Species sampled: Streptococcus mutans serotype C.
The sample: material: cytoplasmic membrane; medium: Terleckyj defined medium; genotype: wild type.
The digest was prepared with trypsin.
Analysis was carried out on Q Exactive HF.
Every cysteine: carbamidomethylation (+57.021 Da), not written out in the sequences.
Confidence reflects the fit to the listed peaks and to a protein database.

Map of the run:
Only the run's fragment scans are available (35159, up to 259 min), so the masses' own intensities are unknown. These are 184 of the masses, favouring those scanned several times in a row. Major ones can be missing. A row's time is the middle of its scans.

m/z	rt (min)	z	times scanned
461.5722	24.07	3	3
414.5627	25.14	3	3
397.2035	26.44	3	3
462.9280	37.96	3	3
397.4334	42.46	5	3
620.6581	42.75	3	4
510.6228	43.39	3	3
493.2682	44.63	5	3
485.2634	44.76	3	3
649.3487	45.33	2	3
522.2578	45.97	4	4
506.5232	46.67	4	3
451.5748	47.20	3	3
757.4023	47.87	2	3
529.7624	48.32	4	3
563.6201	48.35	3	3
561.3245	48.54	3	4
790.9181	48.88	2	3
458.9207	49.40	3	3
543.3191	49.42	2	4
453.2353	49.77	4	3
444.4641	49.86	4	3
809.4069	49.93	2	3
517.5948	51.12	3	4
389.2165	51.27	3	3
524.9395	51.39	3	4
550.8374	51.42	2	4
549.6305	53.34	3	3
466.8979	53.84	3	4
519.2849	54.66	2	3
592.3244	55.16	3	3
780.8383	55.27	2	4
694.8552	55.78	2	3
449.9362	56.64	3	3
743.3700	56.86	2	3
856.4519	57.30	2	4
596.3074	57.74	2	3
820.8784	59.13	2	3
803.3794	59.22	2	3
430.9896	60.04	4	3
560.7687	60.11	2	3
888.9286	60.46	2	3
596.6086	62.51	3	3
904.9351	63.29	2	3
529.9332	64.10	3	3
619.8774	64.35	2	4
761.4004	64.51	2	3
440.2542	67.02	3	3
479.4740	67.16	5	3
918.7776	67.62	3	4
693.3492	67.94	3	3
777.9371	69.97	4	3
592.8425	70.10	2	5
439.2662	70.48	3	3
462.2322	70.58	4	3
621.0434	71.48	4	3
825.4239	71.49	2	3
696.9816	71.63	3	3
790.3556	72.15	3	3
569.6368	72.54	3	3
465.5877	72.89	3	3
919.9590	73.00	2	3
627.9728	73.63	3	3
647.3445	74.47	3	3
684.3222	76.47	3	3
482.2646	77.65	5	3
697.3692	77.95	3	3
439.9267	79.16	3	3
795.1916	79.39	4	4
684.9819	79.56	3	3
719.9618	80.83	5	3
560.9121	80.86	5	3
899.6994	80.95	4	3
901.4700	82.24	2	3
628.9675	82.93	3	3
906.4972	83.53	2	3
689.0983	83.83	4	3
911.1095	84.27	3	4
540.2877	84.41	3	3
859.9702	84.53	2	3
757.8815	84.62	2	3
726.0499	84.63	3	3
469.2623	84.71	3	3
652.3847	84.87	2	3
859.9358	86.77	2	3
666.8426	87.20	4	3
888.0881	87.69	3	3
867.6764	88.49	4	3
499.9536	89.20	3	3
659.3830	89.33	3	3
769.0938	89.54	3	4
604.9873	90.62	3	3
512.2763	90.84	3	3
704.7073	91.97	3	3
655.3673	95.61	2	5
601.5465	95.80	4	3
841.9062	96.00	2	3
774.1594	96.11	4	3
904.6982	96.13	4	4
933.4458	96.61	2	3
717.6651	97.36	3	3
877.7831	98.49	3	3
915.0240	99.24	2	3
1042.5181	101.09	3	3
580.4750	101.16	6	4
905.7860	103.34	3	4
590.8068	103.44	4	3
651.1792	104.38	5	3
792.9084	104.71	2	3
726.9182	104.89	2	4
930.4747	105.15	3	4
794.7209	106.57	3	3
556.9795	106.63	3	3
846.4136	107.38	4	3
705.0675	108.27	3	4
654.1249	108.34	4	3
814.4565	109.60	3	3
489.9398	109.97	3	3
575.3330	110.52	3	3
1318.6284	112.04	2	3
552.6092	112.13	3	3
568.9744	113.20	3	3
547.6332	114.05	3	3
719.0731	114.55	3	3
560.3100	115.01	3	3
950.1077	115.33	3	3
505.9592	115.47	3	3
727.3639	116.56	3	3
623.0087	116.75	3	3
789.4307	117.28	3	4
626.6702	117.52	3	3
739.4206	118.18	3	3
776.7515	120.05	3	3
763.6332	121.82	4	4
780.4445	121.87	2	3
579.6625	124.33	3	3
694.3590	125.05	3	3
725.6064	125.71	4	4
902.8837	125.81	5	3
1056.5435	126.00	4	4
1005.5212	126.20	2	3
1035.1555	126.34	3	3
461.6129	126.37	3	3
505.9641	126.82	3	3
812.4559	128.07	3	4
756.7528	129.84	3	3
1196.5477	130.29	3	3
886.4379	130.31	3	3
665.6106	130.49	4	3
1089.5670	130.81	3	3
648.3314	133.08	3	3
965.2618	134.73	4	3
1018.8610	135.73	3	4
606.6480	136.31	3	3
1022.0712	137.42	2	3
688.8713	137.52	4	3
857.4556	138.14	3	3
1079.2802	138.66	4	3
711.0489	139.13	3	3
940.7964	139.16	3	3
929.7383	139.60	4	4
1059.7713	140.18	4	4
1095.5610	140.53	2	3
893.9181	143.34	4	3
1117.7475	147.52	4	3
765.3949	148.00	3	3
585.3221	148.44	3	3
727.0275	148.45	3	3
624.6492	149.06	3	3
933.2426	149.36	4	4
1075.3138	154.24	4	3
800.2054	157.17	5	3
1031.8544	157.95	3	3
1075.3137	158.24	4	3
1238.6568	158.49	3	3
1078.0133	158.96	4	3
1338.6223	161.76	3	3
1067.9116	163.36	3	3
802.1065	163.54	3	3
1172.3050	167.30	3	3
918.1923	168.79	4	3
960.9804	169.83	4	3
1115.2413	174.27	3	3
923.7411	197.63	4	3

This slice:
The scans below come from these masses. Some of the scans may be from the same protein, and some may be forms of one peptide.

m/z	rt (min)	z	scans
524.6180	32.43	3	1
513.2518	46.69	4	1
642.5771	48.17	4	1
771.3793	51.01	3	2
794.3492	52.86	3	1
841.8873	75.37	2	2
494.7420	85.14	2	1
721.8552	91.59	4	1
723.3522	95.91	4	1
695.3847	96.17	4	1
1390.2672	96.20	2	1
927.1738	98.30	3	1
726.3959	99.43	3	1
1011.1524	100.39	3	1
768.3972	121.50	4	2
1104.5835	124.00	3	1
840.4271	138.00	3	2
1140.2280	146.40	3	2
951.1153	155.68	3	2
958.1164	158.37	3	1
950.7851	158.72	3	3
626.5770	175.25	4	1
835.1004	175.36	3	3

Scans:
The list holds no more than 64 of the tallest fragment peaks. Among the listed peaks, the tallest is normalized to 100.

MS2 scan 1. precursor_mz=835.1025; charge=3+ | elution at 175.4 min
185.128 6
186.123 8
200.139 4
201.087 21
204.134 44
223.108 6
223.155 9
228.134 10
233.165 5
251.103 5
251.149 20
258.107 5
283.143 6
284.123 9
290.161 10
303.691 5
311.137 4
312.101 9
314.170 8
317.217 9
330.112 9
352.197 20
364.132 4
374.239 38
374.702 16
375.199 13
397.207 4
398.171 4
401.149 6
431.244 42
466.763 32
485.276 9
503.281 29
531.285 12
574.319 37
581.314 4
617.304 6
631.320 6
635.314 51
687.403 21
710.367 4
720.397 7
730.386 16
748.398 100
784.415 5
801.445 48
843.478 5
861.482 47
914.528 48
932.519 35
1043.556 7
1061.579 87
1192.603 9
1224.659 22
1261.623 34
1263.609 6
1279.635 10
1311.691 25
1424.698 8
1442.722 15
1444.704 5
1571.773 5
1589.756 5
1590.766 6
Candidate: HLTPADILAEMSYFLNLAEGLGK
Conf.: very high, 99%
Next best: none
Assigned peaks:
* 204.13 = y2
* 317.22 = y3
* 374.24 = y4
* 503.28 = y5
* 574.32 = y6
* 687.40 = y7
* 801.45 = y8
* 914.53 = y9
* 1224.66 = y11
* 1311.69 = y12
* 1571.77 = y14
* 251.15 = b2
* 352.20 = b3
* 635.31 = b6
* 748.40 = b7
* 374.70 = b7 2+
* 861.48 = b8
* 431.24 = b8 2+
* 932.52 = b9
* 466.76 = b9 2+
* 531.29 = b10 2+
* 1192.60 = b11
* 1279.64 = b12
* 1589.76 = b14
* 186.12 = y2-H2O
* 485.28 = y5-H2O
* 784.42 = y8-NH3
* 617.30 = b6-H2O
* 730.39 = b7-H2O
* 843.48 = b8-H2O
* 1043.56 = b10-H2O
* 1261.62 = b12-H2O
* 631.32 = b12-H2O 2+
* 1424.70 = b13-H2O
* 223.16 = a2
* 185.13 = int. LA
* 200.14 = int. LN-CO
* 201.09 = int. AE
* 223.11 = int. SY-CO
* 228.13 = int. LN
* 251.10 = int. SY
* 258.11 = int. AEG
* 283.14 = int. YF-CO
* 284.12 = int. PAD
* 311.14 = int. YF
* 314.17 = int. LAE
* 375.20 = int. FLN
* 397.21 = int. PADI
* 398.17 = int. SYF
* 1590.77 = b14 M+1

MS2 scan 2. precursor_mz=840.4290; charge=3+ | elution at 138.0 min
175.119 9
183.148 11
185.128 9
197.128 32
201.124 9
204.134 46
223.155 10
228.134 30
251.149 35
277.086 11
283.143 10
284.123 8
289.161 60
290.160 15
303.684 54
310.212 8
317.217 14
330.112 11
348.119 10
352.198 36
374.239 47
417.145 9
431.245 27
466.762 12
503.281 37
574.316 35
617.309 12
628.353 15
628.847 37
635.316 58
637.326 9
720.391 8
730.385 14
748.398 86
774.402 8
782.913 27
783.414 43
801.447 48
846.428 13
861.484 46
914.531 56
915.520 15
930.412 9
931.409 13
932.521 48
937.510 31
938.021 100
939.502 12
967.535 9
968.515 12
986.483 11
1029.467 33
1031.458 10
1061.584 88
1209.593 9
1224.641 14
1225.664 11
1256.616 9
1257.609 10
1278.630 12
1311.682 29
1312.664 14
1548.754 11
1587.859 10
Relative to scan 1, the neutral mass is about 15.98 Da heavier. The peaks in common include that scan's y2, y3, y4, y5, y6, y8, y9 and y12.
Candidate: HLTPADILAEM[Oxidation]SYFLNLAEGLGK
Conf.: high, 90%
Next best: none
Assigned peaks:
* 204.13 = y2
* 317.22 = y3
* 374.24 = y4
* 503.28 = y5
* 574.32 = y6
* 801.45 = y8
* 914.53 = y9
* 1061.58 = y10
* 1311.68 = y12
* 251.15 = b2
* 352.20 = b3
* 635.32 = b6
* 748.40 = b7
* 861.48 = b8
* 431.25 = b8 2+
* 932.52 = b9
* 466.76 = b9 2+
* 617.31 = b6-H2O
* 730.39 = b7-H2O
* 223.16 = a2
* 185.13 = int. LA
* 228.13 = int. LN
* 277.09 = int. EM[Oxidation]
* 284.12 = int. PAD
* 330.11 = int. AEM[Oxidation]-H2O
* 348.12 = int. AEM[Oxidation]

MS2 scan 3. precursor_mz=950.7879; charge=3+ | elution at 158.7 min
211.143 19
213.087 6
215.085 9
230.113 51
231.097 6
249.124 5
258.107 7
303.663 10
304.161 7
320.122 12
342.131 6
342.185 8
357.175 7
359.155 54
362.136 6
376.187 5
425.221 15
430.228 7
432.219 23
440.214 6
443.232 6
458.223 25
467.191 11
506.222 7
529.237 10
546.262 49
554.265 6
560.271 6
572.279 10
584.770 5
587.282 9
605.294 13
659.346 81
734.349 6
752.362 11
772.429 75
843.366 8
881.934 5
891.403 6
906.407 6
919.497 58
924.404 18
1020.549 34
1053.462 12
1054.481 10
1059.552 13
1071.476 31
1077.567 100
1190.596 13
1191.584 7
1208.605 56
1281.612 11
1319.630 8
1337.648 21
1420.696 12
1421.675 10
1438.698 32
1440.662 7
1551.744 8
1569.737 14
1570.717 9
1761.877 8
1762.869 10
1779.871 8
Candidate: TQEVFFGDFPLMTEMGTFIINGAER
Conf.: very high, 99%
Next best: none
Assigned peaks:
* 304.16 = y2
* 432.22 = y4
* 546.26 = y5
* 659.35 = y6
* 772.43 = y7
* 919.50 = y8
* 1020.55 = y9
* 1077.57 = y10
* 1208.61 = y11
* 1337.65 = y12
* 1438.70 = y13
* 1569.74 = y14
* 1779.87 = y16
* 230.11 = b2
* 359.16 = b3
* 458.22 = b4
* 605.29 = b5
* 752.36 = b6
* 924.40 = b8
* 1071.48 = b9
* 1281.61 = b11
* 529.24 = y5-NH3
* 1059.55 = y10-H2O
* 1190.60 = y11-H2O
* 1191.58 = y11-NH3
* 1319.63 = y12-H2O
* 1420.70 = y13-H2O
* 1421.68 = y13-NH3
* 1761.88 = y16-H2O
* 881.93 = y16-NH3 2+
* 213.09 = b2-NH3
* 342.13 = b3-NH3
* 440.21 = b4-H2O
* 587.28 = b5-H2O
* 734.35 = b6-H2O
* 1053.46 = b9-H2O
* 430.23 = a4
* 211.14 = int. PL
* 231.10 = int. TE
* 249.12 = int. TF
* 258.11 = int. QE
* 320.12 = int. FGD
* 342.19 = int. PLM
* 357.18 = int. QEV
* 362.14 = int. MTE
* 376.19 = int. EVF
* 443.23 = int. PLMT
* 467.19 = int. FFGD
* 1762.87 = y16-H2O M+1

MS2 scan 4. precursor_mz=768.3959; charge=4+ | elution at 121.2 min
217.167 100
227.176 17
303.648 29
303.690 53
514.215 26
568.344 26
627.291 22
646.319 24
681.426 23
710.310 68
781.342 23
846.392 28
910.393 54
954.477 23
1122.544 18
Candidate: LLNQVIAENLVDPETGEILVEAGTEM[Oxidation]TR
Conf.: high, 90%
Next best: none
Assigned peaks:
* 710.31 = y6
* 781.34 = y7
* 910.39 = y8
* 1122.54 = y10
* 227.18 = b2
* 568.34 = b5
* 681.43 = b6
* 846.39 = y8-CH4SO
* 514.22 = int. PETGE

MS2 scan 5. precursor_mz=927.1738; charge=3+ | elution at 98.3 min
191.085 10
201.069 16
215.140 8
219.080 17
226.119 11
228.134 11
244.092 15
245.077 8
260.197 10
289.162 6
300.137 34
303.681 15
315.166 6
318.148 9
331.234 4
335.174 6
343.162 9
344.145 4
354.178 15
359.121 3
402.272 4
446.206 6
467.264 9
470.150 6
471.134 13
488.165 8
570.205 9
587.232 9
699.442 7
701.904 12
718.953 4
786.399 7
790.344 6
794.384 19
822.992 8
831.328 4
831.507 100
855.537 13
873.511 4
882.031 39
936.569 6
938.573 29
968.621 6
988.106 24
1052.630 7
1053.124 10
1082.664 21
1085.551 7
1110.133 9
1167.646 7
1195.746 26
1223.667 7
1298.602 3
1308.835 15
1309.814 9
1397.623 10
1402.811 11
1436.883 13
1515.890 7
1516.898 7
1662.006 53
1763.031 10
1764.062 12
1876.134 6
Candidate: MSVQDN[Deamidated]EVLTPQQIINIRPVTAAIK
Conf.: high, 95%
Next best: none
Assigned peaks:
* 260.20 = y2
* 331.23 = y3
* 402.27 = y4
* 699.44 = y7
* 855.54 = y8
* 968.62 = y9
* 1082.66 = y10
* 1195.75 = y11
* 1308.84 = y12
* 1436.88 = y13
* 718.95 = y13 2+
* 1662.01 = y15
* 831.51 = y15 2+
* 1763.03 = y16
* 882.03 = y16 2+
* 1876.13 = y17
* 938.57 = y17 2+
* 988.11 = y18 2+
* 1052.63 = y19 2+
* 1110.13 = y20 2+
* 1167.65 = y21 2+
* 219.08 = b2
* 318.15 = b3
* 446.21 = b4
* 822.99 = y15-NH3 2+
* 873.51 = y16-NH3 2+
* 201.07 = b2-H2O
* 300.14 = b3-H2O
* 191.09 = a2
* 215.14 = int. LT
* 226.12 = int. PQ
* 228.13 = int. VQ
* 244.09 = int. QD
* 245.08 = int. N[Deamidated]E
* 315.17 = int. SVQ
* 343.16 = int. VQD
* 344.15 = int. N[Deamidated]EV
* 354.18 = int. PQQ
* 359.12 = int. QDN[Deamidated]
* 467.26 = int. PQQI
* 488.17 = int. QDN[Deamidated]E
* 1053.12 = y19 2+ M+1

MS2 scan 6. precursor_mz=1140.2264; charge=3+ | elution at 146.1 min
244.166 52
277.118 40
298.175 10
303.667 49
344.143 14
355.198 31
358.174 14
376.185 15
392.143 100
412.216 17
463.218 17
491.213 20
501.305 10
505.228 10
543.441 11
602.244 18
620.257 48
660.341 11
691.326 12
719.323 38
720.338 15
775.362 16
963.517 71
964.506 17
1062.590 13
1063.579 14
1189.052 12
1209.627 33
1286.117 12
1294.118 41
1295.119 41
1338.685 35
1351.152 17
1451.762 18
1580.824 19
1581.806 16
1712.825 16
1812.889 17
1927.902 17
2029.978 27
Candidate: EVFEDVLPISNFTDTMELEFVGYELKEPK
Conf.: very high, 98%
Next best: none
Assigned peaks:
* 244.17 = y2
* 501.31 = y4
* 963.52 = y8
* 1062.59 = y9
* 1338.69 = y11
* 1451.76 = y12
* 1580.82 = y13
* 1812.89 = y15
* 1927.90 = y16
* 1189.05 = y20 2+
* 1294.12 = y22 2+
* 376.19 = b3
* 505.23 = b4
* 620.26 = b5
* 719.32 = b6
* 355.20 = y3-H2O
* 358.17 = b3-H2O
* 602.24 = b5-H2O
* 691.33 = a6
* 277.12 = int. FE
* 298.18 = int. PIS
* 344.14 = int. EDV
* 392.14 = int. FED
* 412.22 = int. PISN
* 463.22 = int. GYEL
* 491.21 = int. VFED

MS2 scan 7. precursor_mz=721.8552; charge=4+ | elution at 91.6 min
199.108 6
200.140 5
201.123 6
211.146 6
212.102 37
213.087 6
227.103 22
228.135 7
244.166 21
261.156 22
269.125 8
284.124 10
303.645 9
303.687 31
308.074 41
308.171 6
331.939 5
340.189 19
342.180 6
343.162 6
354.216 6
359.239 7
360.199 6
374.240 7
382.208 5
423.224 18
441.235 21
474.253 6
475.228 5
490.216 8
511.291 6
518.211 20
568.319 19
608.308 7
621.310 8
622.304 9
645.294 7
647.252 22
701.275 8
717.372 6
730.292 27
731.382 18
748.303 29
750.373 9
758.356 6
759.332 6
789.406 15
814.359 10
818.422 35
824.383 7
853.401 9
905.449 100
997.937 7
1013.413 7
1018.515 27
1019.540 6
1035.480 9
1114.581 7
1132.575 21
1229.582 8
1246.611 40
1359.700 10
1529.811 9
Candidate: M[Oxidation]CPIETPEGPNIGLINNLSSYGHLNK
Conf.: very high, 99%
Next best: none
Assigned peaks:
* 261.16 = y2
* 374.24 = y3
* 568.32 = y5
* 731.38 = y6
* 818.42 = y7
* 905.45 = y8
* 1132.58 = y10
* 1246.61 = y11
* 1359.70 = y12
* 1529.81 = y14
* 308.07 = b2
* 518.21 = b4
* 647.25 = b5
* 748.30 = b6
* 1229.58 = y11-NH3
* 730.29 = b6-H2O
* 1013.41 = b9-H2O
* 490.22 = a4
* 199.11 = int. TP
* 200.14 = int. NI-CO
* 201.12 = int. LS
* 211.15 = int. PI
* 212.10 = int. PN
* 227.10 = int. PE
* 228.14 = int. NI
* 269.13 = int. GPN
* 284.12 = int. PEG
* 308.17 = int. GHL
* 340.19 = int. PIE
* 342.18 = int. INN
* 382.21 = int. GPNI
* 441.24 = int. PIET
* 608.31 = int. PEGPNI

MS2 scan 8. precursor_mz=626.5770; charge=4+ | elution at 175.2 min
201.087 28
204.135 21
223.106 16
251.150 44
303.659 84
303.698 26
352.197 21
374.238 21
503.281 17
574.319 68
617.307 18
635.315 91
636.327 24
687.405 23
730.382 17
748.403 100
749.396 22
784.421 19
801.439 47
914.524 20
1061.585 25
Same neutral mass as scan 1, at another charge and at about the same time. Recurring here: scan 1's b7, y2, y4, y5, y6, y7, y8 and y9.
Candidate: HLTPADILAEMSYFLNLAEGLGK
Conf.: very high, 99%
Next best: none
Assigned peaks:
* 204.14 = y2
* 374.24 = y4
* 503.28 = y5
* 574.32 = y6
* 687.41 = y7
* 801.44 = y8
* 914.52 = y9
* 1061.59 = y10
* 251.15 = b2
* 352.20 = b3
* 635.32 = b6
* 748.40 = b7
* 784.42 = y8-NH3
* 617.31 = b6-H2O
* 730.38 = b7-H2O
* 201.09 = int. AE

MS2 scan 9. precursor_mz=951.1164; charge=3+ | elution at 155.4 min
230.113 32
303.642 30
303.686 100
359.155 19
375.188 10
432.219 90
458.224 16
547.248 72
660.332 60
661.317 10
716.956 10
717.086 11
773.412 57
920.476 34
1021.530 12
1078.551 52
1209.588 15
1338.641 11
Compared with scan 3, this peptide measures about 0.99 Da heavier. The peaks in common include scan 3's b2, b3, b4 and y4. Shifted by that mass: that scan's y5 to 547.25, y6 to 660.33, y7 to 773.41, y8 to 920.48, y9 to 1021.53.
Candidate: TQEVFFGDFPLMTEMGTFIIN[Deamidated]GAER
Conf.: very high, 99%
Next best: none
Assigned peaks:
* 432.22 = y4
* 547.25 = y5
* 660.33 = y6
* 773.41 = y7
* 920.48 = y8
* 1021.53 = y9
* 1078.55 = y10
* 1209.59 = y11
* 1338.64 = y12
* 230.11 = b2
* 359.16 = b3
* 458.22 = b4

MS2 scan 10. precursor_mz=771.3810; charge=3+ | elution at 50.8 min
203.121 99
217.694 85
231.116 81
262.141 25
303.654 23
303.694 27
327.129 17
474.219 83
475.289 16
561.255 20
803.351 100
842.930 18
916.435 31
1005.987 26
Candidate: VMAPNDPDRTVTVIGNASPDDK
Conf.: high, 90%
Next best: none
Assigned peaks:
* 262.14 = y2
* 474.22 = y4
* 561.26 = y5
* 803.35 = y8
* 916.44 = y9
* 842.93 = y16 2+
* 1005.99 = y19 2+
* 231.12 = b2
* 203.12 = a2
* 327.13 = int. PND

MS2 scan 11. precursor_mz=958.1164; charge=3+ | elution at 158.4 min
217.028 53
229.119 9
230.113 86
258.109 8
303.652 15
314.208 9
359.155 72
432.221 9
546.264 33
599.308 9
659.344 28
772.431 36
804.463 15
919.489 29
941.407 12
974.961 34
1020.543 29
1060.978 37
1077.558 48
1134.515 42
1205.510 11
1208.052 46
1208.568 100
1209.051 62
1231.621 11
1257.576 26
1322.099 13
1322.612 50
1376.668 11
Against scan 3, the neutral mass is about 21.99 Da heavier. The peaks in common include that scan's b3, y4, y5, y6, y7, y8, y9 and y10.
Candidate: TQEVFFGDFPLMTEMGTFIINGAER with a sodium ion in place of a proton (+21.982 Da) (unlocalised)
Conf.: high, 90%
Next best: none
Assigned peaks:
* 432.22 = y4
* 546.26 = y5
* 659.34 = y6
* 772.43 = y7
* 919.49 = y8
* 1020.54 = y9
* 1077.56 = y10
* 974.96 = y17 2+
* 1060.98 = y19 2+
* 1134.52 = y20 2+
* 1208.05 = y21 2+
* 1257.58 = y22 2+
* 1322.10 = y23 2+
* 230.11 = b2
* 359.16 = b3
* 229.12 = int. EV
* 258.11 = int. QE

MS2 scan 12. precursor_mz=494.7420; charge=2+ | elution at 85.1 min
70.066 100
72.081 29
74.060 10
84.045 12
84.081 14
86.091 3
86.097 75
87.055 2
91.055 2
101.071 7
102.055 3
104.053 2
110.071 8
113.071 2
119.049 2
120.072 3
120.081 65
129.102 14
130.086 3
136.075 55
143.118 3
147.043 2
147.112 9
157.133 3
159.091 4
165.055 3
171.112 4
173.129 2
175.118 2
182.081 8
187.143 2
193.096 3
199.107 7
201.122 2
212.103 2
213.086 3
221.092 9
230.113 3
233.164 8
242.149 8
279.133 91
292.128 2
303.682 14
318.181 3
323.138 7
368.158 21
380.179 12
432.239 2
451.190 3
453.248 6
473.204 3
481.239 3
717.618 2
Candidate: YGFIQTPY
Conf.: very high, 98%
Next best: none
Assigned peaks:
* 182.08 = y1
* 279.13 = y2
* 380.18 = y3
* 221.09 = b2
* 368.16 = b3
* 481.24 = b4
* 193.10 = a2
* 453.25 = a4
* 171.11 = int. TP-CO
* 199.11 = int. TP
* 212.10 = int. QT-H2O
* 230.11 = int. QT
* 242.15 = int. IQ
* 318.18 = int. GFI
* 70.07 = imm. P
* 74.06 = imm. T
* 84.05 = imm. Q-NH3
* 86.10 = imm. L/I
* 101.07 = imm. Q
* 120.08 = imm. F
* 136.08 = imm. Y

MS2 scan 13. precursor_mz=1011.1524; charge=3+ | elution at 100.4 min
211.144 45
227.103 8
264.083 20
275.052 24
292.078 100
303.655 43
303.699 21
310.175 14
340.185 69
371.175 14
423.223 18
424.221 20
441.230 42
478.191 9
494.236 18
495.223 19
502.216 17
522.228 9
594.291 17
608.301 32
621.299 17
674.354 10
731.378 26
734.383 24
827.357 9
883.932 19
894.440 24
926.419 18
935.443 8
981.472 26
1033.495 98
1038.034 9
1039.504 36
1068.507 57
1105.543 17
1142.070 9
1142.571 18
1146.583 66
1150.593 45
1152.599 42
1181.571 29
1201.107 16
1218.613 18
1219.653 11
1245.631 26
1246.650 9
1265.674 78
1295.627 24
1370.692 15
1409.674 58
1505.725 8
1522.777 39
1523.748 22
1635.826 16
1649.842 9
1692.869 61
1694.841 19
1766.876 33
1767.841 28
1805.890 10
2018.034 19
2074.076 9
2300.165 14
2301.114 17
Candidate: MCPIETPEGPNIGLINNLSSYGHLNKY
Conf.: very high, 99%
Next best: none
Assigned peaks:
* 310.18 = y2
* 424.22 = y3
* 674.35 = y5
* 731.38 = y6
* 894.44 = y7
* 981.47 = y8
* 1068.51 = y9
* 1295.63 = y11
* 1409.67 = y12
* 1522.78 = y13
* 1635.83 = y14
* 1692.87 = y15
* 2074.08 = y19
* 2300.17 = y21
* 1150.59 = y21 2+
* 1201.11 = y22 2+
* 1370.69 = y25 2+
* 292.08 = b2
* 502.22 = b4
* 2301.11 = b21
* 1505.73 = y13-NH3
* 1142.07 = y21-NH3 2+
* 264.08 = a2
* 340.19 = int. PIE
* 371.18 = int. CPI
* 441.23 = int. PIET
* 608.30 = int. PEGPNI
* 1142.57 = y21-NH3 2+ M+1

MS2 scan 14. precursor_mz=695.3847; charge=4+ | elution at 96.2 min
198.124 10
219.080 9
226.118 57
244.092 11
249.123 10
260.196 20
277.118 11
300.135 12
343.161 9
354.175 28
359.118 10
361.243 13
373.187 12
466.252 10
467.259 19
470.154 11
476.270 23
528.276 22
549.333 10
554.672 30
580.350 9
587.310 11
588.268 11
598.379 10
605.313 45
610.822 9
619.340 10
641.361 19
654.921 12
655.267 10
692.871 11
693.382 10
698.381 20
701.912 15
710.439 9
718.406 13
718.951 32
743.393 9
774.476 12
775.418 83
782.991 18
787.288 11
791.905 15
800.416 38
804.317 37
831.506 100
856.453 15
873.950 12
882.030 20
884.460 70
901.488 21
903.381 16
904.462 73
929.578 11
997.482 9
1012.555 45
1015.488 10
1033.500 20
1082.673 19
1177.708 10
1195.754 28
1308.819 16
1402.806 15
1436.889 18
Relative to scan 5, this peptide measures about 0.99 Da lighter. Shared peaks include scan 5's b2, y2, y10, y11, y13, y13 2+, y15 2+ and y16 2+.
Candidate: MSVQDNEVLTPQQIINIRPVTAAIK
Conf.: high, 90%
Next best: none
Assigned peaks:
* 260.20 = y2
* 1082.67 = y10
* 1195.75 = y11
* 598.38 = y11 2+
* 654.92 = y12 2+
* 1436.89 = y13
* 718.95 = y13 2+
* 831.51 = y15 2+
* 554.67 = y15 3+
* 882.03 = y16 2+
* 219.08 = b2
* 804.32 = b7
* 903.38 = b8
* 710.44 = y13-NH3 2+
* 300.14 = b3-H2O
* 787.29 = b7-NH3
* 343.16 = int. VQD
* 354.18 = int. PQQ
* 359.12 = int. DNE
* 467.26 = int. PQQI
Probably co-isolated: LREELGWKPQFTNFEEGLEDTIK, charge 4, m/z 695.60; its peaks: y3 361.24, y4 476.27, b4 528.28, y5 605.31, b5 641.36, b6 698.38, y7 775.42, b7 884.46, y8 904.46, b8 1012.56, y9 1033.50

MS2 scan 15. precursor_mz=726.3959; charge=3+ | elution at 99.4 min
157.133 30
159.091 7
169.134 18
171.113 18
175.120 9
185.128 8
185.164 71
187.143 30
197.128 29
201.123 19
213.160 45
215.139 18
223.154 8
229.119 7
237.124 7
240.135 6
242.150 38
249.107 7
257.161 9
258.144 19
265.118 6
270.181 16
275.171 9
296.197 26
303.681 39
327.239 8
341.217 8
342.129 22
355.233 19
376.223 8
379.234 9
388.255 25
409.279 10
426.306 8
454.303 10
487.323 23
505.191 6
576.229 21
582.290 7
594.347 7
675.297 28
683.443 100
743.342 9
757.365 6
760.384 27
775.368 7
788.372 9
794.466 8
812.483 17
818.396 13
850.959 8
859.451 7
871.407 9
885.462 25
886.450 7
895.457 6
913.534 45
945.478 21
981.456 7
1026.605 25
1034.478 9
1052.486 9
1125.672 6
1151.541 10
Candidate: IVYTPN[Deamidated]EYAVLTEPVVLQK
Conf.: high, 95%
Next best: none
Assigned peaks:
* 275.17 = y2
* 388.26 = y3
* 487.32 = y4
* 683.44 = y6
* 812.48 = y7
* 913.53 = y8
* 850.96 = y15 2+
* 213.16 = b2
* 376.22 = b3
* 818.40 = b7
* 981.46 = b8
* 1052.49 = b9
* 257.16 = y2-H2O
* 258.14 = y2-NH3
* 1034.48 = b9-H2O
* 185.16 = a2
* 169.13 = int. PV-CO
* 171.11 = int. AV
* 187.14 = int. LT-CO
* 197.13 = int. PV
* 215.14 = int. LT
* 237.12 = int. YT-CO
* 242.15 = int. LQ
* 265.12 = int. YT
* 296.20 = int. PVV
* 341.22 = int. VLQ
* 342.13 = int. PN[Deamidated]E
* 409.28 = int. PVVL
* 505.19 = int. PN[Deamidated]EY
* 576.23 = int. PN[Deamidated]EYA
* 675.30 = int. PN[Deamidated]EYAV

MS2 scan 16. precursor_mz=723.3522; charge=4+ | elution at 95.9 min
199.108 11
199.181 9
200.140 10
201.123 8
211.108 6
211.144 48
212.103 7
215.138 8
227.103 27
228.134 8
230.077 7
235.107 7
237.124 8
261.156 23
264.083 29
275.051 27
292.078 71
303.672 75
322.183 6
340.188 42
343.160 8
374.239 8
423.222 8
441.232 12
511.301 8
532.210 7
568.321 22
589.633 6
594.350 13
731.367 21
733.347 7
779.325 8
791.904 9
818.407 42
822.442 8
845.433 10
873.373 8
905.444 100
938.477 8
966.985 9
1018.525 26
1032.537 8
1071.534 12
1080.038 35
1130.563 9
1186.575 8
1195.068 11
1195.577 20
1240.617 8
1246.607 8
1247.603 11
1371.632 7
Candidate: no reliable match

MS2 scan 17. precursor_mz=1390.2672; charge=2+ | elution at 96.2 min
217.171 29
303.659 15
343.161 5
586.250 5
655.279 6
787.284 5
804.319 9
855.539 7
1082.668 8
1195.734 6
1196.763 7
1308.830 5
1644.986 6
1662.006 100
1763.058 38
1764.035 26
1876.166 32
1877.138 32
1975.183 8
Candidate: MSVQDNEVLTPQQIINIRPVTAAIK selected as M+1
Conf.: high, 90%
Next best: none
Assigned peaks:
* 855.54 = y8
* 1082.67 = y10
* 1195.73 = y11
* 1308.83 = y12
* 1662.01 = y15
* 1763.06 = y16
* 1876.17 = y17
* 1975.18 = y18
* 804.32 = b7
* 1644.99 = y15-NH3
* 787.28 = b7-NH3
* 343.16 = int. VQD

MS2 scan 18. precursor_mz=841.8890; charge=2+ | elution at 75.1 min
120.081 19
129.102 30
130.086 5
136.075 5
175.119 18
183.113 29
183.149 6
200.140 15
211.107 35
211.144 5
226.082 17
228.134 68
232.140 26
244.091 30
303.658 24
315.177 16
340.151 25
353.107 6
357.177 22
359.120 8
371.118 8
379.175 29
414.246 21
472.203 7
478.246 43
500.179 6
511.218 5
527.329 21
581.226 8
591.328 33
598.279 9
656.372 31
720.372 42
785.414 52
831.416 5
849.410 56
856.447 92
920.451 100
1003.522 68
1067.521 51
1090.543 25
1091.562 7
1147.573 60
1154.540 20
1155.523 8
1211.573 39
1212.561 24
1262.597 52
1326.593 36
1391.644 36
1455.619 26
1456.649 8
Candidate: LNEDGSFAEEIVM[Oxidation]GR
Conf.: very high, 99%
Next best: none
Assigned peaks:
* 175.12 = y1
* 232.14 = y2
* 379.18 = y3
* 478.25 = y4
* 591.33 = y5
* 720.37 = y6
* 849.41 = y7
* 920.45 = y8
* 1067.52 = y9
* 1154.54 = y10
* 1211.57 = y11
* 1326.59 = y12
* 228.13 = b2
* 357.18 = b3
* 472.20 = b4
* 315.18 = y3-CH4SO
* 414.25 = y4-CH4SO
* 527.33 = y5-CH4SO
* 656.37 = y6-CH4SO
* 785.41 = y7-CH4SO
* 856.45 = y8-CH4SO
* 1003.52 = y9-CH4SO
* 1147.57 = y11-CH4SO
* 1262.60 = y12-CH4SO
* 1391.64 = y13-CH4SO
* 211.11 = b2-NH3
* 340.15 = b3-NH3
* 511.22 = b5-H2O
* 200.14 = a2
* 226.08 = int. NE-H2O
* 244.09 = int. NE
* 359.12 = int. NED
* 120.08 = imm. F

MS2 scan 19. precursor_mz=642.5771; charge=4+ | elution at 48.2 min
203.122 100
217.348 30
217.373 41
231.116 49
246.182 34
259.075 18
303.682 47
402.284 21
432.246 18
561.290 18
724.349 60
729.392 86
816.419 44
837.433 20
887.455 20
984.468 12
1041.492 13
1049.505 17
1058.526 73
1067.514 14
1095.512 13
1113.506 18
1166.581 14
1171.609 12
Against scan 10, this peptide measures about 255.16 Da heavier. Shared peaks include scan 10's b2. Moved by the same mass: that scan's y4 to 729.39 (y6 here), y5 to 816.42 (y7 here), y8 to 1058.53 (y10 here), y9 to 1171.61 (y11 here).
Candidate: VMAPNDPDRTVTVIGNASPDDKVR
Conf.: high, 90%
Next best: none
Assigned peaks:
* 402.28 = y3
* 729.39 = y6
* 816.42 = y7
* 887.46 = y8
* 1058.53 = y10
* 1171.61 = y11
* 231.12 = b2
* 984.47 = y9-NH3
* 1041.49 = y10-NH3
* 203.12 = a2

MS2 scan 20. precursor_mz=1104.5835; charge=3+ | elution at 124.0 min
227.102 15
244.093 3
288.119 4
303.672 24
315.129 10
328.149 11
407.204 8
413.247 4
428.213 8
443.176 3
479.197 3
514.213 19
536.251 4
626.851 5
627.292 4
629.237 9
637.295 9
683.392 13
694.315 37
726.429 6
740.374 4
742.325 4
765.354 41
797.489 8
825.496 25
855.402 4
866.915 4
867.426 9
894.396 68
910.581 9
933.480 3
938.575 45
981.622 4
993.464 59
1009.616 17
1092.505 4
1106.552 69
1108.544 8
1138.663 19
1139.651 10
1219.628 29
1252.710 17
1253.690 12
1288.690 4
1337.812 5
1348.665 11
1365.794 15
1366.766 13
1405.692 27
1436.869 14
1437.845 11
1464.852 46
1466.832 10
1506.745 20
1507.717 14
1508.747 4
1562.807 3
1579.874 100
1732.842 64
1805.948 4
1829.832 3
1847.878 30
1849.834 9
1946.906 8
Candidate: TRLLNQVIAENLVDPETGEILVEAGTEMTR
Conf.: high, 90%
Next best: none
Assigned peaks:
* 407.20 = y3
* 536.25 = y4
* 637.30 = y5
* 694.32 = y6
* 765.35 = y7
* 894.40 = y8
* 993.46 = y9
* 1106.55 = y10
* 1219.63 = y11
* 1348.67 = y12
* 1405.69 = y13
* 1506.75 = y14
* 1732.84 = y16
* 866.92 = y16 2+
* 1847.88 = y17
* 1946.91 = y18
* 726.43 = b6
* 825.50 = b7
* 413.25 = b7 2+
* 938.58 = b8
* 1009.62 = b9
* 1138.66 = b10
* 1252.71 = b11
* 626.85 = b11 2+
* 1365.79 = b12
* 683.39 = b12 2+
* 1464.85 = b13
* 1579.87 = b14
* 1805.95 = b16
* 1829.83 = y17-H2O
* 910.58 = a8
* 981.62 = a9
* 227.10 = int. PE
* 244.09 = int. EN
* 288.12 = int. ETG
* 315.13 = int. AEN
* 328.15 = int. PET
* 428.21 = int. IAEN
* 443.18 = int. DPET
* 514.21 = int. PETGE
* 627.29 = int. PETGEI

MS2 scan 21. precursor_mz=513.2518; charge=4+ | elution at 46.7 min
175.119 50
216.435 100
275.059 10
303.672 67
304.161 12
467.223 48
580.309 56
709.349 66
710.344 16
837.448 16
Candidate: NPNDSRTDEALKEIYER
Conf.: high, 90%
Next best: none
Assigned peaks:
* 175.12 = y1
* 304.16 = y2
* 467.22 = y3
* 580.31 = y4
* 709.35 = y5
* 837.45 = y6

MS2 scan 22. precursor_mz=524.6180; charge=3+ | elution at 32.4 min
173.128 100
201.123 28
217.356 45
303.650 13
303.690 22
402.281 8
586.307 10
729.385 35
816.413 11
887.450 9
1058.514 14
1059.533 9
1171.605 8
Compared with scan 19, the neutral mass is about 995.45 Da lighter. The peaks in common include that scan's y3, y6, y7, y8, y10 and y11.
Candidate: TVTVIGNASPDDKVR
Conf.: very high, 99%
Next best: none
Assigned peaks:
* 402.28 = y3
* 729.39 = y6
* 816.41 = y7
* 887.45 = y8
* 1058.51 = y10
* 1171.61 = y11
* 586.31 = y11 2+
* 201.12 = b2
* 173.13 = a2

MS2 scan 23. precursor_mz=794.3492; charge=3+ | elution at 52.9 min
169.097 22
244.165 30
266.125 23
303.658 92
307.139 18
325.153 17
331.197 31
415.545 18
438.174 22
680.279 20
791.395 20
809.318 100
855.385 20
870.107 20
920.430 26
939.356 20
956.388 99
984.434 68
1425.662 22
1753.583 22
Candidate: HQGN[Deamidated]NQEFPASSVEYM[Oxidation]DVSPK
Conf.: moderate, 75%
Next best: HQGNN[Deamidated]QEFPASSVEYM[Oxidation]DVSPK [very low, 5%]
Assigned peaks under the best match:
* 244.17 = y2
* 331.20 = y3
* 855.39 = y7
* 984.43 = y8
* 1425.66 = y13
* 266.13 = b2
* 438.17 = b4
* 680.28 = b6
* 809.32 = b7
* 956.39 = b8
* 791.40 = y7-CH4SO
* 939.36 = b8-NH3
* 169.10 = int. PA

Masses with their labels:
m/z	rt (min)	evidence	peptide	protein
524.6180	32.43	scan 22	TVTVIGNASPDDKVR	rpoB
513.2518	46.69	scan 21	NPNDSRTDEALKEIYER	rpoB
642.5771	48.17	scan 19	VMAPNDPDRTVTVIGNASPDDKVR	rpoB
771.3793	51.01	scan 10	VMAPNDPDRTVTVIGNASPDDK	rpoB
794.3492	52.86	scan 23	HQGN[Deamidated]NQEFPASSVEYM[Oxidation]DVSPK (site uncertain)	rpoB
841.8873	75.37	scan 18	LNEDGSFAEEIVM[Oxidation]GR	rpoB
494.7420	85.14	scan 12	YGFIQTPY	rpoB
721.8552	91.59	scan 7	M[Oxidation]CPIETPEGPNIGLINNLSSYGHLNK	rpoB
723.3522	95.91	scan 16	not assigned	-
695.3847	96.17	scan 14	MSVQDNEVLTPQQIINIRPVTAAIK	rpoB
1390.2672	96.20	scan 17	MSVQDNEVLTPQQIINIRPVTAAIK selected as M+1	rpoB
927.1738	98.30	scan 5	MSVQDN[Deamidated]EVLTPQQIINIRPVTAAIK	rpoB
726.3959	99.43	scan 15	IVYTPN[Deamidated]EYAVLTEPVVLQK	rpoB
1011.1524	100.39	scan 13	MCPIETPEGPNIGLINNLSSYGHLNKY	rpoB
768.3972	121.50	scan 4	LLNQVIAENLVDPETGEILVEAGTEM[Oxidation]TR	rpoB
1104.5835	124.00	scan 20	TRLLNQVIAENLVDPETGEILVEAGTEMTR	rpoB
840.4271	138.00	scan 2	HLTPADILAEM[Oxidation]SYFLNLAEGLGK	rpoB
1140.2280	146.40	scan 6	EVFEDVLPISNFTDTMELEFVGYELKEPK	rpoB
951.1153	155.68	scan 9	TQEVFFGDFPLMTEMGTFIIN[Deamidated]GAER	rpoB
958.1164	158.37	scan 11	TQEVFFGDFPLMTEMGTFIINGAER and a sodium ion in place of a proton (+21.982 Da), position not fixed by the fragments	rpoB
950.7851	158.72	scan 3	TQEVFFGDFPLMTEMGTFIINGAER	rpoB
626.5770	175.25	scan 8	HLTPADILAEMSYFLNLAEGLGK	rpoB
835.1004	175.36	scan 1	HLTPADILAEMSYFLNLAEGLGK	rpoB

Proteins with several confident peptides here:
- Scans 1, 2, 3, 4, 5, 6, 7, 8, 9, 10, 11, 12, 13, 14, 15, 17, 18, 19, 20, 21, 22 and 23: 16 peptides of DNA-directed RNA polymerase subunit beta (rpoB, Q8DS46). These scans cover residues 47-75, 108-132, 228-244, 288-317, 334-352, 355-401, 439-463, 518-551 and 585-620 of its 1187 residues.